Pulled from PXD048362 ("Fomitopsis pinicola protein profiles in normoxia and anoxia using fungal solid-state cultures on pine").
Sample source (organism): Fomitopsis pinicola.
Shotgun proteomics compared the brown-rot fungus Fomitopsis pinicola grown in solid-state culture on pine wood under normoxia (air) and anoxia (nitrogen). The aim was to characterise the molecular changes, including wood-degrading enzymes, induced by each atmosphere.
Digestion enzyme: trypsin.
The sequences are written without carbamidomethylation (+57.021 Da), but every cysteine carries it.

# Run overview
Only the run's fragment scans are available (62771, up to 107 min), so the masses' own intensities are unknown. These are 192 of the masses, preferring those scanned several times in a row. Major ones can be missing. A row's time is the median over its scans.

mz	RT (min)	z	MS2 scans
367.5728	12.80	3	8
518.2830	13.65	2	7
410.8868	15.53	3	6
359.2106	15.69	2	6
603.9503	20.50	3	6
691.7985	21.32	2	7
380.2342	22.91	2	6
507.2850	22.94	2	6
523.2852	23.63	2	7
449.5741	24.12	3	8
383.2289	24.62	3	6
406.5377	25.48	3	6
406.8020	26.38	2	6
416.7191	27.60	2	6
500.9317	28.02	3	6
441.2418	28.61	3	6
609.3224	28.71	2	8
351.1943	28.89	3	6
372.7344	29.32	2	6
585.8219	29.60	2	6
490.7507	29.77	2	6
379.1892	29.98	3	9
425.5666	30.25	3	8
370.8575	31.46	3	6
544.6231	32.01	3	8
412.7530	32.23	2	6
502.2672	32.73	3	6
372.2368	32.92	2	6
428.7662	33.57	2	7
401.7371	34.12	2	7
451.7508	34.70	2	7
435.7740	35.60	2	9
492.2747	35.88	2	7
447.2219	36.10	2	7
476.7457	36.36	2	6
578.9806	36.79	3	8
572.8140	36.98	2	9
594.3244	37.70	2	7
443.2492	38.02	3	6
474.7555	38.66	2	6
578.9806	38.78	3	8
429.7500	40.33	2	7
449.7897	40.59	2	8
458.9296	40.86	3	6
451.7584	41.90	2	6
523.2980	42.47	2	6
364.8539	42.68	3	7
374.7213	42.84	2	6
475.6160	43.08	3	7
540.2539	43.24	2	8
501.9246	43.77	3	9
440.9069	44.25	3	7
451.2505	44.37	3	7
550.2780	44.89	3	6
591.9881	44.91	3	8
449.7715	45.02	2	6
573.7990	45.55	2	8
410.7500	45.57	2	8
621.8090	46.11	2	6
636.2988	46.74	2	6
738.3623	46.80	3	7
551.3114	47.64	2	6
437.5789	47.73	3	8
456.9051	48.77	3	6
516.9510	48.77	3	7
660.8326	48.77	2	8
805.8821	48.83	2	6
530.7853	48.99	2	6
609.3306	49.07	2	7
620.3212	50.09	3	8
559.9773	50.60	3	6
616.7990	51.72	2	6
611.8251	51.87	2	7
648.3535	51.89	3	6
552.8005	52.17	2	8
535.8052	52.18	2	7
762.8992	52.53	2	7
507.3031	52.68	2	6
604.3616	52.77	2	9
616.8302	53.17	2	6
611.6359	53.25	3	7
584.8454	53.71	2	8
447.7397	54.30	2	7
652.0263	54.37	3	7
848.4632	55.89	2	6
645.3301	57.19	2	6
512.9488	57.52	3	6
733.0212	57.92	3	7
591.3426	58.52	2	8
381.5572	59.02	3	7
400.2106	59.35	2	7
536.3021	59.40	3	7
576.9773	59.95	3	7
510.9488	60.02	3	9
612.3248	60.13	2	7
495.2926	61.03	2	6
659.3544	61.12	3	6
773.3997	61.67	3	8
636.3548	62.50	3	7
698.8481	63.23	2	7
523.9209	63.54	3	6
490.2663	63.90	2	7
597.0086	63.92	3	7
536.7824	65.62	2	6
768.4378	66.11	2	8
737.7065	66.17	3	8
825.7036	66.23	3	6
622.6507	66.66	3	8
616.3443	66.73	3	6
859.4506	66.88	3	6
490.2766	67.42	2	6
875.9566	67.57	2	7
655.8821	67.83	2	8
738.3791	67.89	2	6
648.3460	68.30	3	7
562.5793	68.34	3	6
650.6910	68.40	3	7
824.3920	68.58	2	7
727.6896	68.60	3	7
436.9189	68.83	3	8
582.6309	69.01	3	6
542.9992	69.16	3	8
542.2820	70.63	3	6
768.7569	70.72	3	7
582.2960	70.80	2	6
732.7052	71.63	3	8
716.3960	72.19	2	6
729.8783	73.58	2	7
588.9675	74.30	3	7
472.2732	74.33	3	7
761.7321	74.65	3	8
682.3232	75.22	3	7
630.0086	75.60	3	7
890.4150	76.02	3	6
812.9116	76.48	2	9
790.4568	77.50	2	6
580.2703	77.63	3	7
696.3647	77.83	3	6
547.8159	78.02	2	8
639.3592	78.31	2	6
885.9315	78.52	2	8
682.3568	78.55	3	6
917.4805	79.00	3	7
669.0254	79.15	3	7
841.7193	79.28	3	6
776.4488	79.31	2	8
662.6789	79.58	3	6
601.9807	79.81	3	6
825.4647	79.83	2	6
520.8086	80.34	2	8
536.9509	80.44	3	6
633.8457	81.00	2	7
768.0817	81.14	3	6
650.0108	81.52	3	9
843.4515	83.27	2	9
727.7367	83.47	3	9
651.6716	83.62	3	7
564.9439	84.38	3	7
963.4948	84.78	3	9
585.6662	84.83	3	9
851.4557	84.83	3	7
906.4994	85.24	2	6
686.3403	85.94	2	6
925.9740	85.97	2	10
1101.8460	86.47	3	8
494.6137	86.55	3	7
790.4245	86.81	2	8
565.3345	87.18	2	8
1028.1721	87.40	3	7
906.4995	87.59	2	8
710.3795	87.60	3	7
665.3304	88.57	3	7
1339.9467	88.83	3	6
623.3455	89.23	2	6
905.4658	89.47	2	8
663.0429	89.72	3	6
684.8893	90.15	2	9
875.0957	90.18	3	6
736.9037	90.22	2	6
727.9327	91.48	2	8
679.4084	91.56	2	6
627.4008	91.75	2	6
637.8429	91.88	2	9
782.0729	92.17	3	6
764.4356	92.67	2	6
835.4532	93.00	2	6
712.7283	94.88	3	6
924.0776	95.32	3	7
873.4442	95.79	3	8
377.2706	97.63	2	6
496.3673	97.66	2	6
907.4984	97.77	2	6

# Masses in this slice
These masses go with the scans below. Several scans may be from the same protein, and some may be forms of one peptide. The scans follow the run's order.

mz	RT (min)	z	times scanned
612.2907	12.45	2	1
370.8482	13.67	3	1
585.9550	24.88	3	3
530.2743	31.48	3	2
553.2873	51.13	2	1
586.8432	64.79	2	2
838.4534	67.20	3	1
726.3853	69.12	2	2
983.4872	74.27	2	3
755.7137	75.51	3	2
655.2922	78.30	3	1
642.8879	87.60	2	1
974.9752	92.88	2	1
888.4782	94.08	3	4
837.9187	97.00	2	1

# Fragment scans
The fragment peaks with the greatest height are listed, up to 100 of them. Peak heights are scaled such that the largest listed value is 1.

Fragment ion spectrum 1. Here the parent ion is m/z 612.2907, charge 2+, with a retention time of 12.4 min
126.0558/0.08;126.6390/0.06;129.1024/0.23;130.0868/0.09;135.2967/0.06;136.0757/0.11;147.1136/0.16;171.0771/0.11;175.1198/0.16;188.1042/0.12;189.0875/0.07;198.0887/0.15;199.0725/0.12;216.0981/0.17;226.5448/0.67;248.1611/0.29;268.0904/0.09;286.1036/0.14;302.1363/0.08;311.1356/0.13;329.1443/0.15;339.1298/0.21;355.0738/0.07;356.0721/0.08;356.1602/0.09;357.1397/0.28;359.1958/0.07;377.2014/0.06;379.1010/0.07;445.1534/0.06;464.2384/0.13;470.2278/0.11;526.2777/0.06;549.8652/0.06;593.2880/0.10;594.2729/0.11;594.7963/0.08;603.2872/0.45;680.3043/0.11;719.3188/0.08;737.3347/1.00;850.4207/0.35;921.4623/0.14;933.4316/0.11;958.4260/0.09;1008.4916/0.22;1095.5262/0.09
Peak assignments: y1 +K at 147.1136, y2 +T at 248.1611, y3 +E at 377.2014, y4 +S at 464.2384, y5 +E at 593.2880, y6 +S at 680.3043, y7 +G at 737.3347, y8 +L at 850.4207, y9 +A at 921.4623, y10 +S at 1008.4916, y11 +S at 1095.5262, b2 +QS at 216.0981, y1-H2O at 129.1024, y1-NH3 at 130.0868, y3-H2O at 359.1958, y7-H2O at 719.3188, b2-H2O at 198.0887, b2-NH3 at 199.0725, b3-NH3 at 286.1036, b4-H2O at 356.1602, b4-NH3 at 357.1397, b5-NH3 at 470.2278, b10-H2O at 958.4260, a2 at 188.1042, prec-H2O++ at 603.2872
Best candidate: QSSALGSESETK
Confidence in the match: very high, 99%
From: Short-chain dehydrogenase (FOMPIDRAFT_57813, S8F3L7, Fomitopsis schrenkii)

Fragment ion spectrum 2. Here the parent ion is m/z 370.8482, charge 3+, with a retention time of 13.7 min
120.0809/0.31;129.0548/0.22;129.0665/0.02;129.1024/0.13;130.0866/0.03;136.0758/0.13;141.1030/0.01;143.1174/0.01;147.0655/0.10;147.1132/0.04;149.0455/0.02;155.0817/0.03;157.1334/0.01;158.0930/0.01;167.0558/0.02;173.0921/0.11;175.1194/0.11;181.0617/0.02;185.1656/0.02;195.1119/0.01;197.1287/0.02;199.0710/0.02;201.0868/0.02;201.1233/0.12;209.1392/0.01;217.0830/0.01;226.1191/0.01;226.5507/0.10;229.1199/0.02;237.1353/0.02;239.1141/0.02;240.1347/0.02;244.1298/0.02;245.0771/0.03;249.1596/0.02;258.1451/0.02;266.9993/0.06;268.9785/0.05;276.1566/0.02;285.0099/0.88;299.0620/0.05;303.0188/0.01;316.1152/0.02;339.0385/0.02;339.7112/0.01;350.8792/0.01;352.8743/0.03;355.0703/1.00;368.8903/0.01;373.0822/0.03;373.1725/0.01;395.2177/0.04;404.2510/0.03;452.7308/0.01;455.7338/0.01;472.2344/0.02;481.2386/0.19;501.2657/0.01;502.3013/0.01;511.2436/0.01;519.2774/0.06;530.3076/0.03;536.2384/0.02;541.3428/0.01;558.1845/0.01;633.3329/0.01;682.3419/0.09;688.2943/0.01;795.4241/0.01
Peak assignments: y1 +K at 147.1132, y2 +E at 276.1566, y3 +K at 404.2510, y4 +D at 519.2774, y5 +Y at 682.3419, y6 +L at 795.4241, y7++ +D at 455.7338, b2 +AE at 201.0868, b3 +D at 316.1152, y1-H2O at 129.1024, y1-NH3 at 130.0866, y2-H2O at 258.1451, y4-H2O at 501.2657, y8-H2O++ at 511.2436, a2 at 173.0921, imm. Y at 136.0758
Best candidate: AEDLYDKEK
Confidence in the match: high, 90%
From: Plasma membrane ATPase (FOMPIDRAFT_1025507, S8FCA1, Fomitopsis schrenkii)

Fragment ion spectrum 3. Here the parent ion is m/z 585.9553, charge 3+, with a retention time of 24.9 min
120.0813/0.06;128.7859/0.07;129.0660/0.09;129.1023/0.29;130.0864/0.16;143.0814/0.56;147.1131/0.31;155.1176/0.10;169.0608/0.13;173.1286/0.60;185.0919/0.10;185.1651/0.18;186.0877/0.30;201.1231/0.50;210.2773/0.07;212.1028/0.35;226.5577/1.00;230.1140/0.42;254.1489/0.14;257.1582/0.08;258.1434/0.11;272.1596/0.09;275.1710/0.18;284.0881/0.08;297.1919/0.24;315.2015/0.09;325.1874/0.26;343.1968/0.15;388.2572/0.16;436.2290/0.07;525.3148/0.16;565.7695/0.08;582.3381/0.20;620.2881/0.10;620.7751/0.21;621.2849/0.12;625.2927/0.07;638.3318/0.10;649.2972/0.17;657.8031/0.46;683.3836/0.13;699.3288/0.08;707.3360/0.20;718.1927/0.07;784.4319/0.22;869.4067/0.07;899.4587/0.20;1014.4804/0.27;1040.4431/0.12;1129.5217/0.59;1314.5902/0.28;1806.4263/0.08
Peak assignments: y1 +K at 147.1131, y2 +Q at 275.1710, y3 +L at 388.2572, y4 +H at 525.3148, y5 +G at 582.3381, y6 +T at 683.3836, y7 +T at 784.4319, y8 +D at 899.4587, y9 +D at 1014.4804, y10 +D at 1129.5217, y12 +GQ at 1314.5902, y12++ at 657.8031, y13++ +V at 707.3360, b2 +AA at 143.0814, b3 +S at 230.1140, b4 +L at 343.1968, y1-H2O at 129.1023, y1-NH3 at 130.0864, y2-NH3 at 258.1434, y11-H2O++ at 620.2881, y11-NH3++ at 620.7751, b3-H2O at 212.1028, b4-H2O at 325.1874, a4 at 315.2015, internal SL-CO at 173.1286, internal GQ at 186.0877, internal SL at 201.1231, internal ASL-H2O at 254.1489, internal ASL at 272.1596, internal GHLQ at 436.2290
Best candidate: AASLVGQDDDTTGHLQK
Confidence in the match: very high, 99%
From: Plasma membrane ATPase (FOMPIDRAFT_1025507, S8FCA1, Fomitopsis schrenkii)

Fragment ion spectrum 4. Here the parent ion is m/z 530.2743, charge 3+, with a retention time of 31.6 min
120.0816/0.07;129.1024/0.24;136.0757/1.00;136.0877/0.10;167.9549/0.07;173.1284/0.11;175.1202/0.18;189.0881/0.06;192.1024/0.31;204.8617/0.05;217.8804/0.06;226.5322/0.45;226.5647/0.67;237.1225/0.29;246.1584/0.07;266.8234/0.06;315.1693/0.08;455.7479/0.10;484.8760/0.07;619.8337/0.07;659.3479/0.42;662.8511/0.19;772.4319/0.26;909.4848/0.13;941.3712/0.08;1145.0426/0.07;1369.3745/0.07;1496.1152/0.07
Peak assignments: y1 +R at 175.1202, y2 +A at 246.1584, y6 at 659.3479, y7 +L at 772.4319, y8 +H at 909.4848, y12++ at 662.8511, a2 at 237.1225, internal TS at 189.0881, internal SIN at 315.1693, imm. Y at 136.0757
Best candidate: YTSINTHLGVEQAR
Confidence in the match: high, 90%
From: non-specific serine/threonine protein kinase (DAEQUDRAFT_762152, A0A165TC32, Daedalea quercina)

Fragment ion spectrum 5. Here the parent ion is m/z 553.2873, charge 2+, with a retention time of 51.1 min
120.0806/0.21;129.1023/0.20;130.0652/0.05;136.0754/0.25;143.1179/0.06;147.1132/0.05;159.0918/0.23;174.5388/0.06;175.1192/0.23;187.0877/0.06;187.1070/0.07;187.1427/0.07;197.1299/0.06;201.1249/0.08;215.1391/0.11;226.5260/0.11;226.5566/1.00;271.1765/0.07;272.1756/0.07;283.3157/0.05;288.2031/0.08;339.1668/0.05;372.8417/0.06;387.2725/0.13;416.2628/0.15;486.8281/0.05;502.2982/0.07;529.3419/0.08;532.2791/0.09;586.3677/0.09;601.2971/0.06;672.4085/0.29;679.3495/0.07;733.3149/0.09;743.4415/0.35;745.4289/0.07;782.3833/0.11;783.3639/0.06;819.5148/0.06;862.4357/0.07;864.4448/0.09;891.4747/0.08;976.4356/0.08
Peak assignments: y1 +R at 175.1192, y2 +L at 288.2031, y3 +Q at 416.2628, y4 +I at 529.3419, y7 +M(+15.99)SQ at 891.4747, y2-NH3 at 271.1765, a2 at 187.1070
Best candidate: VDM(+15.99)SQIQLR
Confidence in the match: high, 90%
From: Plasma membrane ATPase (FOMPIDRAFT_1025507, S8FCA1, Fomitopsis schrenkii)

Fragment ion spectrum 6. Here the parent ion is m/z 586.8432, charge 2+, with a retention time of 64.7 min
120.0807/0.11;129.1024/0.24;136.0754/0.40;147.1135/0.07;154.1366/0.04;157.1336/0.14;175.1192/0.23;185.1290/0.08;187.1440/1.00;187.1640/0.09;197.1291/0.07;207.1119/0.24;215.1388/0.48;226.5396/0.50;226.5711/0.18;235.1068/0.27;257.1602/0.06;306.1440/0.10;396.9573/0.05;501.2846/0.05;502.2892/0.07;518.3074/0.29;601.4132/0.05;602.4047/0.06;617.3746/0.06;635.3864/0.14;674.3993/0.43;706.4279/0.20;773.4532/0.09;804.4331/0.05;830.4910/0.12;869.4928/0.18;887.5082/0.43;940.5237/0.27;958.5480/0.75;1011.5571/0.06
Peak assignments: y1 +R at 175.1192, y4 +PFV at 518.3074, y5 +V at 617.3746, y6 +G at 674.3993, y8 +GV at 830.4910, y9 +G at 887.5082, y10 +A at 958.5480, b2 +TL at 215.1388, y2-NH3 at 257.1602, y4-NH3 at 501.2846, b2-H2O at 197.1291, a2 at 187.1440, internal LA-CO at 157.1336, internal LA at 185.1290, imm. F at 120.0807
Best candidate: TLAGGVGVPFVR
Confidence in the match: very high, 99%
From: non-specific serine/threonine protein kinase (DAEQUDRAFT_762152, A0A165TC32, Daedalea quercina)
Apparently also in the isolation window: YAAYAFTVIR (2+), giving b2 at 235.1068, b3 at 306.1440, y5 at 635.3864, y6 at 706.4279, y7 at 869.4928, y8 at 940.5237, y9 at 1011.5571

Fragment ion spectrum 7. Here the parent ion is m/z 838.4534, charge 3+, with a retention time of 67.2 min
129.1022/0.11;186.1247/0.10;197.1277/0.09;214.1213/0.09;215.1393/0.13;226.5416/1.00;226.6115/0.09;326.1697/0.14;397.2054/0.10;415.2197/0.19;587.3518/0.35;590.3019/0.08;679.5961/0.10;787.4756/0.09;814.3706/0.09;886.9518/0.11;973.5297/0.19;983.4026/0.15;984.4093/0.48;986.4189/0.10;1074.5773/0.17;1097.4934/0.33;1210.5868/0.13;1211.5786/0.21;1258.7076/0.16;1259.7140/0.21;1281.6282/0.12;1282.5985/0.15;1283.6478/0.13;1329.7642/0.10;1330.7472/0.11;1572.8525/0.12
Peak assignments: y5 at 587.3518, y7 +SL at 787.4756, y9 +GE at 973.5297, y10 +T at 1074.5773, y12 +AL at 1258.7076, y15 +DQA at 1572.8525, b2 +LT at 215.1393, b4 +EA at 415.2197, y1-H2O at 129.1022, b2-H2O at 197.1277, b3-H2O at 326.1697, b4-H2O at 397.2054, y12 isotope at 1259.7140
Best candidate: LTEAINVSIDQAALTGESLPQSKK
Confidence in the match: high, 90%
From: Plasma membrane ATPase (FOMPIDRAFT_1025507, S8FCA1, Fomitopsis schrenkii)

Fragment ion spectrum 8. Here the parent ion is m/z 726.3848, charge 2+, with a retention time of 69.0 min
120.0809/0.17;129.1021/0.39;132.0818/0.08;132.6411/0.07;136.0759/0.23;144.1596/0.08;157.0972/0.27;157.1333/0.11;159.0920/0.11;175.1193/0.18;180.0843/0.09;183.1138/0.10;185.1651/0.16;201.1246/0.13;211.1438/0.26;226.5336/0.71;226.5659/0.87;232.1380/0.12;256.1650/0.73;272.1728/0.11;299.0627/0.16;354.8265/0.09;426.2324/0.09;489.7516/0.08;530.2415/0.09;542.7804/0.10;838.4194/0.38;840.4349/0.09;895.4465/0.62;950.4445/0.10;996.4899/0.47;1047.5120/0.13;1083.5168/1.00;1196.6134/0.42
Peak assignments: y1 +R at 175.1193, y2 +G at 232.1380, y7 at 838.4194, y8 +G at 895.4465, y9 +T at 996.4899, y10 +S at 1083.5168, y11 +I at 1196.6134, b2 +GV at 157.0972, b3 +V at 256.1650, a2 at 129.1021, internal IS-H2O at 183.1138, internal IS at 201.1246, imm. F at 120.0809
Best candidate: GVVISTGPNTFFGR
Confidence in the match: very high, 99%
From: Plasma membrane ATPase (FOMPIDRAFT_1025507, S8FCA1, Fomitopsis schrenkii)

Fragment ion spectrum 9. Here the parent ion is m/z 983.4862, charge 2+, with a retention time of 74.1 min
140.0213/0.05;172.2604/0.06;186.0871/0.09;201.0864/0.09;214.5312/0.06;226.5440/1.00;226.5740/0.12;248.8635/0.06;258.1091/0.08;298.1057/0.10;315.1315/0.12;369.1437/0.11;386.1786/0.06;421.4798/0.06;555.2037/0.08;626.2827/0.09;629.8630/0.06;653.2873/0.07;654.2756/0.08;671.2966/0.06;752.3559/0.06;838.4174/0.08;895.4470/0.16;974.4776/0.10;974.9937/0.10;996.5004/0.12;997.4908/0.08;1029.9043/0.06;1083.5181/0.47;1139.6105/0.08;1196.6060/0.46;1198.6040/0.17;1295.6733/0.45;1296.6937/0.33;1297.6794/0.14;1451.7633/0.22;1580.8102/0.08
Against scan 8, this peptide measures about 514.20 Da heavier. Recurring here: scan 8's y7, y8, y9, y10 and y11. Moved by the same mass: that scan's b2 to 671.2966 (b7 here).
Peak assignments: y7 at 838.4174, y8 +G at 895.4470, y9 +T at 996.5004, y10 +S at 1083.5181, y11 +I at 1196.6060, y12 +V at 1295.6733, y14 +GV at 1451.7633, y15 +E at 1580.8102, b2 +QG at 186.0871, b3 +E at 315.1315, b7 at 671.2966, b3-NH3 at 298.1057, b4-NH3 at 369.1437, b6-NH3 at 555.2037, b7-H2O at 653.2873, b7-NH3 at 654.2756, b8-H2O at 752.3559, prec-H2O++ at 974.4776, internal EA at 201.0864, internal GEA at 258.1091
Best candidate: QGEAEGVVISTGPNTFFGR
Confidence in the match: very high, 99%
From: Plasma membrane ATPase (FOMPIDRAFT_1025507, S8FCA1, Fomitopsis schrenkii)

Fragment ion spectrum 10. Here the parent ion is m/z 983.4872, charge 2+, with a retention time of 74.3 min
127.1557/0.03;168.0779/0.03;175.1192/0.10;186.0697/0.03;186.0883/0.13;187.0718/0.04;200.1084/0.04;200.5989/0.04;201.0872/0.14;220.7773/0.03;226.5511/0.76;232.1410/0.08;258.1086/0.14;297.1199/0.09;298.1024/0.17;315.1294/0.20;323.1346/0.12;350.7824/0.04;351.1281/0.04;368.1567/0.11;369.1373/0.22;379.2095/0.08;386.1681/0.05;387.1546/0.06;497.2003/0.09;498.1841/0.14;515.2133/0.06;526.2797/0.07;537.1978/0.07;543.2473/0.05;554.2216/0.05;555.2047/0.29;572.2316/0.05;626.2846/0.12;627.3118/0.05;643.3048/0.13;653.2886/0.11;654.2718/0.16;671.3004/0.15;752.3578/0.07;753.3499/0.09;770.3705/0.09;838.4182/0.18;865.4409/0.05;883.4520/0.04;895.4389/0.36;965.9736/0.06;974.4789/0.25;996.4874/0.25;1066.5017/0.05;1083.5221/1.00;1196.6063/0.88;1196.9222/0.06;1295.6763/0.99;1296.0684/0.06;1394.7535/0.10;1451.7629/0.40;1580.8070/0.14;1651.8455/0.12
The same precursor as scan 9 and at about the same time. Recurring here: that scan's y7, y8, y9, y10, y11, y12, y14 and y15.
Peak assignments: y1 +R at 175.1192, y2 +G at 232.1410, y3 +F at 379.2095, y4 +F at 526.2797, y7 +PNT at 838.4182, y8 +G at 895.4389, y9 +T at 996.4874, y10 +S at 1083.5221, y11 +I at 1196.6063, y12 +V at 1295.6763, y13 +V at 1394.7535, y14 +G at 1451.7629, y15 +E at 1580.8070, y16 +A at 1651.8455, b2 +QG at 186.0883, b3 +E at 315.1294, b4 +A at 386.1681, b5 +E at 515.2133, b6 +G at 572.2316, b7 +V at 671.3004, b8 +V at 770.3705, b9 +I at 883.4520, y10-NH3 at 1066.5017, b2-H2O at 168.0779, b3-H2O at 297.1199, b3-NH3 at 298.1024, b4-H2O at 368.1567, b4-NH3 at 369.1373, b5-H2O at 497.2003, b5-NH3 at 498.1841, b6-H2O at 554.2216, b6-NH3 at 555.2047, b7-H2O at 653.2886, b7-NH3 at 654.2718, b8-H2O at 752.3578, b8-NH3 at 753.3499, b9-H2O at 865.4409, a7 at 643.3048, prec-H2O++ at 974.4789, internal GE at 187.0718, internal EA at 201.0872, internal GEA at 258.1086, internal GEAE at 387.1546
Best candidate: QGEAEGVVISTGPNTFFGR
Confidence in the match: very high, 99%
From: Plasma membrane ATPase (FOMPIDRAFT_1025507, S8FCA1, Fomitopsis schrenkii)

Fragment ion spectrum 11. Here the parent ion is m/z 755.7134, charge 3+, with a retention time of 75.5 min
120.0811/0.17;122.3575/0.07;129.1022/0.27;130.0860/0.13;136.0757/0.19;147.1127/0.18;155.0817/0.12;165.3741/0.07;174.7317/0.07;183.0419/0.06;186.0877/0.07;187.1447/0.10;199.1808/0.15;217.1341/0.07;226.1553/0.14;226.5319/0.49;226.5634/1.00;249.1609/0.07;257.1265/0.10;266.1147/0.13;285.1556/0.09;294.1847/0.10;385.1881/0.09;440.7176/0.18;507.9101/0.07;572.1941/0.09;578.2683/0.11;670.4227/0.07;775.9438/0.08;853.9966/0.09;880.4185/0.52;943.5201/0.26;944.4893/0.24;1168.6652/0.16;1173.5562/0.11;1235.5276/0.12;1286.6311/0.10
Peak assignments: y1 +K at 147.1127, y2 +F at 294.1847, y8 at 880.4185, y8++ at 440.7176, b3 +AGQ at 257.1265, b11 at 1173.5562, b12 +L at 1286.6311, y1-H2O at 129.1022, y1-NH3 at 130.0860, b11-H2O++ at 578.2683, imm. F at 120.0811
Best candidate: AGQWKEIESSGLVPGDMVSFK
Confidence in the match: high, 90%
From: Plasma membrane ATPase (FOMPIDRAFT_1025507, S8FCA1, Fomitopsis schrenkii)

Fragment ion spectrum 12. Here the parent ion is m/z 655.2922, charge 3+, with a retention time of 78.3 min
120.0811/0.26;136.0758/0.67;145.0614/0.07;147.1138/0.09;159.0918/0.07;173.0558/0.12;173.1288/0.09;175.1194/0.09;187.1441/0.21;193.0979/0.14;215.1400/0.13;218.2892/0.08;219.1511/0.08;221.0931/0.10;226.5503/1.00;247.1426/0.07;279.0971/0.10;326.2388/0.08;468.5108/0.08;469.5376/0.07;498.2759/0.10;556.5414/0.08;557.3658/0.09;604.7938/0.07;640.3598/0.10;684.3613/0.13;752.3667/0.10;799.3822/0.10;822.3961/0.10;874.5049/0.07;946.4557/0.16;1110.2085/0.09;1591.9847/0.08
Peak assignments: y1 +R at 175.1194, y4 +SVH at 498.2759, y5 +W at 684.3613, y6 +D at 799.3822, y7 +F at 946.4557, y9++ +YV at 604.7938, imm. F at 120.0811, imm. Y at 136.0758, imm. W at 159.0918
Best candidate: EGYQYDYVFDWSVHR
Confidence in the match: high, 90%
From: non-specific serine/threonine protein kinase (DAEQUDRAFT_762152, A0A165TC32, Daedalea quercina)

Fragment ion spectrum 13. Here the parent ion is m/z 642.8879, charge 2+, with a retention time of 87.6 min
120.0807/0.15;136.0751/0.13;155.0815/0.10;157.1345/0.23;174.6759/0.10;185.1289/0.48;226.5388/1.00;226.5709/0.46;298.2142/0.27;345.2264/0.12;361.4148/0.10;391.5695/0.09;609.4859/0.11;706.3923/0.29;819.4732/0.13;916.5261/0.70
Peak assignments: y3 +AVR at 345.2264, y6 +FVD at 706.3923, y7 +I at 819.4732, y8 +P at 916.5261, b2 +AL at 185.1289, b3 +L at 298.2142, a2 at 157.1345, imm. F at 120.0807
Best candidate: ALLAPIFVDAVR
Confidence in the match: very high, 99%
From: Conserved oligomeric Golgi complex subunit 8 (FOMPIDRAFT_1046312, S8EFL1, Fomitopsis schrenkii)

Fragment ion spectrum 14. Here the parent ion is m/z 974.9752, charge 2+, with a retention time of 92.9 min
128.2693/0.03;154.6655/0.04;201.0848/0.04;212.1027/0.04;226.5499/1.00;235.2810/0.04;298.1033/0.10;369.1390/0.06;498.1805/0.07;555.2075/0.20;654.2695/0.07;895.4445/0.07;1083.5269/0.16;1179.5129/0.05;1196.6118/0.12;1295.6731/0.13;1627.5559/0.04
Against scan 9, the neutral mass is about 17.02 Da lighter. Shared peaks include scan 9's y8, y10, y11 and y12. Moved by the same mass: that scan's b3 to 298.1033, b7 to 654.2695.
Peak assignments: y8 at 895.4445, y10 +ST at 1083.5269, y11 +I at 1196.6118, y12 +V at 1295.6731, b3 +(-17.03)-QGE at 298.1033, b4 +A at 369.1390, b5 +E at 498.1805, b6 +G at 555.2075, b7 +V at 654.2695, internal EA at 201.0848, internal PN at 212.1027
Best candidate: (-17.03)-QGEAEGVVISTGPNTFFGR
Confidence in the match: high, 90%
From: Plasma membrane ATPase (FOMPIDRAFT_1025507, S8FCA1, Fomitopsis schrenkii)

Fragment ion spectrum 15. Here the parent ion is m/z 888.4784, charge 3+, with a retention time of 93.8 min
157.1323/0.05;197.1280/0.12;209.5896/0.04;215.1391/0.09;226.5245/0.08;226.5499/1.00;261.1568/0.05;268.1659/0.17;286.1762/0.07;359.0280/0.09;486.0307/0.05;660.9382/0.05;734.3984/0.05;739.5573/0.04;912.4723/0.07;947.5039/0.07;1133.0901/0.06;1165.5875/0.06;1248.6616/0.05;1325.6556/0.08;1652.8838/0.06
Peak assignments: y2 +NK at 261.1568, y7 at 734.3984, y12 at 1325.6556, y15 +TIL at 1652.8838, y18++ +AAV at 947.5039, y21++ +EEL at 1133.0901, b2 +IT at 215.1391, b3 +A at 286.1762, b2-H2O at 197.1280, b3-H2O at 268.1659
Best candidate: ITAIEELAAVTILCSDKTGTLTTNK
Confidence in the match: high, 90%
From: Plasma membrane ATPase (FOMPIDRAFT_1025507, S8FCA1, Fomitopsis schrenkii)

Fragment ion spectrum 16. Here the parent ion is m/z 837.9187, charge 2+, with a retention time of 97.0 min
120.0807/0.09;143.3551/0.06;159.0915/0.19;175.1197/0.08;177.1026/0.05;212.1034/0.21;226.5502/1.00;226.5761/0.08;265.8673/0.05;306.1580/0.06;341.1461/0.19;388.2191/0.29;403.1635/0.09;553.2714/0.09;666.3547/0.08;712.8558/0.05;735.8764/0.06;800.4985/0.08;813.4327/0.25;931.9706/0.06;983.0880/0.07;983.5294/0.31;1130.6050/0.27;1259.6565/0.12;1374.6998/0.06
Peak assignments: y1 +R at 175.1197, y4 +NYT at 553.2714, y5 +L at 666.3547, y6 +F at 813.4327, y8 +GI at 983.5294, y9 +F at 1130.6050, y10 +E at 1259.6565, y12++ +PN at 735.8764, a2 at 177.1026, internal PNE at 341.1461, imm. F at 120.0807
Best candidate: GFPNEFGIFLNYTR
Confidence in the match: very high, 99%
From: non-specific serine/threonine protein kinase (DAEQUDRAFT_762152, A0A165TC32, Daedalea quercina)

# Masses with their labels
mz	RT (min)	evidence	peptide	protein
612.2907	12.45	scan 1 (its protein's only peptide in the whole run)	QSSALGSESETK	Short-chain dehydrogenase (S8F3L7) (rests on one peptide)
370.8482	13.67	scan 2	AEDLYDKEK	Plasma membrane ATPase (S8FCA1)
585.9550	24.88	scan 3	AASLVGQDDDTTGHLQK	Plasma membrane ATPase (S8FCA1)
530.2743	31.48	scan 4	YTSINTHLGVEQAR	non-specific serine/threonine protein kinase (A0A165TC32)
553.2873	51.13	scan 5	VDM(+15.99)SQIQLR	Plasma membrane ATPase (S8FCA1)
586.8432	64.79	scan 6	TLAGGVGVPFVR	non-specific serine/threonine protein kinase (A0A165TC32)
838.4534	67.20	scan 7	LTEAINVSIDQAALTGESLPQSKK	Plasma membrane ATPase (S8FCA1)
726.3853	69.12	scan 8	GVVISTGPNTFFGR	Plasma membrane ATPase (S8FCA1)
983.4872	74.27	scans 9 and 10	QGEAEGVVISTGPNTFFGR	Plasma membrane ATPase (S8FCA1)
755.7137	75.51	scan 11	AGQWKEIESSGLVPGDMVSFK	Plasma membrane ATPase (S8FCA1)
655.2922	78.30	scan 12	EGYQYDYVFDWSVHR	non-specific serine/threonine protein kinase (A0A165TC32)
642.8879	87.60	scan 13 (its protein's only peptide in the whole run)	ALLAPIFVDAVR	Conserved oligomeric Golgi complex subunit 8 (S8EFL1) (rests on one peptide)
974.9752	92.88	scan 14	(-17.03)-QGEAEGVVISTGPNTFFGR	Plasma membrane ATPase (S8FCA1)
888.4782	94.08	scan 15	ITAIEELAAVTILCSDKTGTLTTNK	Plasma membrane ATPase (S8FCA1)
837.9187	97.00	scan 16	GFPNEFGIFLNYTR	non-specific serine/threonine protein kinase (A0A165TC32)

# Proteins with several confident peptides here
- Scans 2, 3, 5, 7, 8, 9, 10, 11, 14 and 15: 8 peptides of Plasma membrane ATPase (FOMPIDRAFT_1025507, S8FCA1, Fomitopsis schrenkii). These scans cover residues 50-67, 193-213, 224-247, 260-295 and 371-395 of its 1001 residues.
- Scans 4, 6, 12 and 16: 4 peptides of non-specific serine/threonine protein kinase (DAEQUDRAFT_762152, A0A165TC32, Daedalea quercina). These scans cover residues 66-77, 187-200, 251-264 and 288-302 of its 361 residues.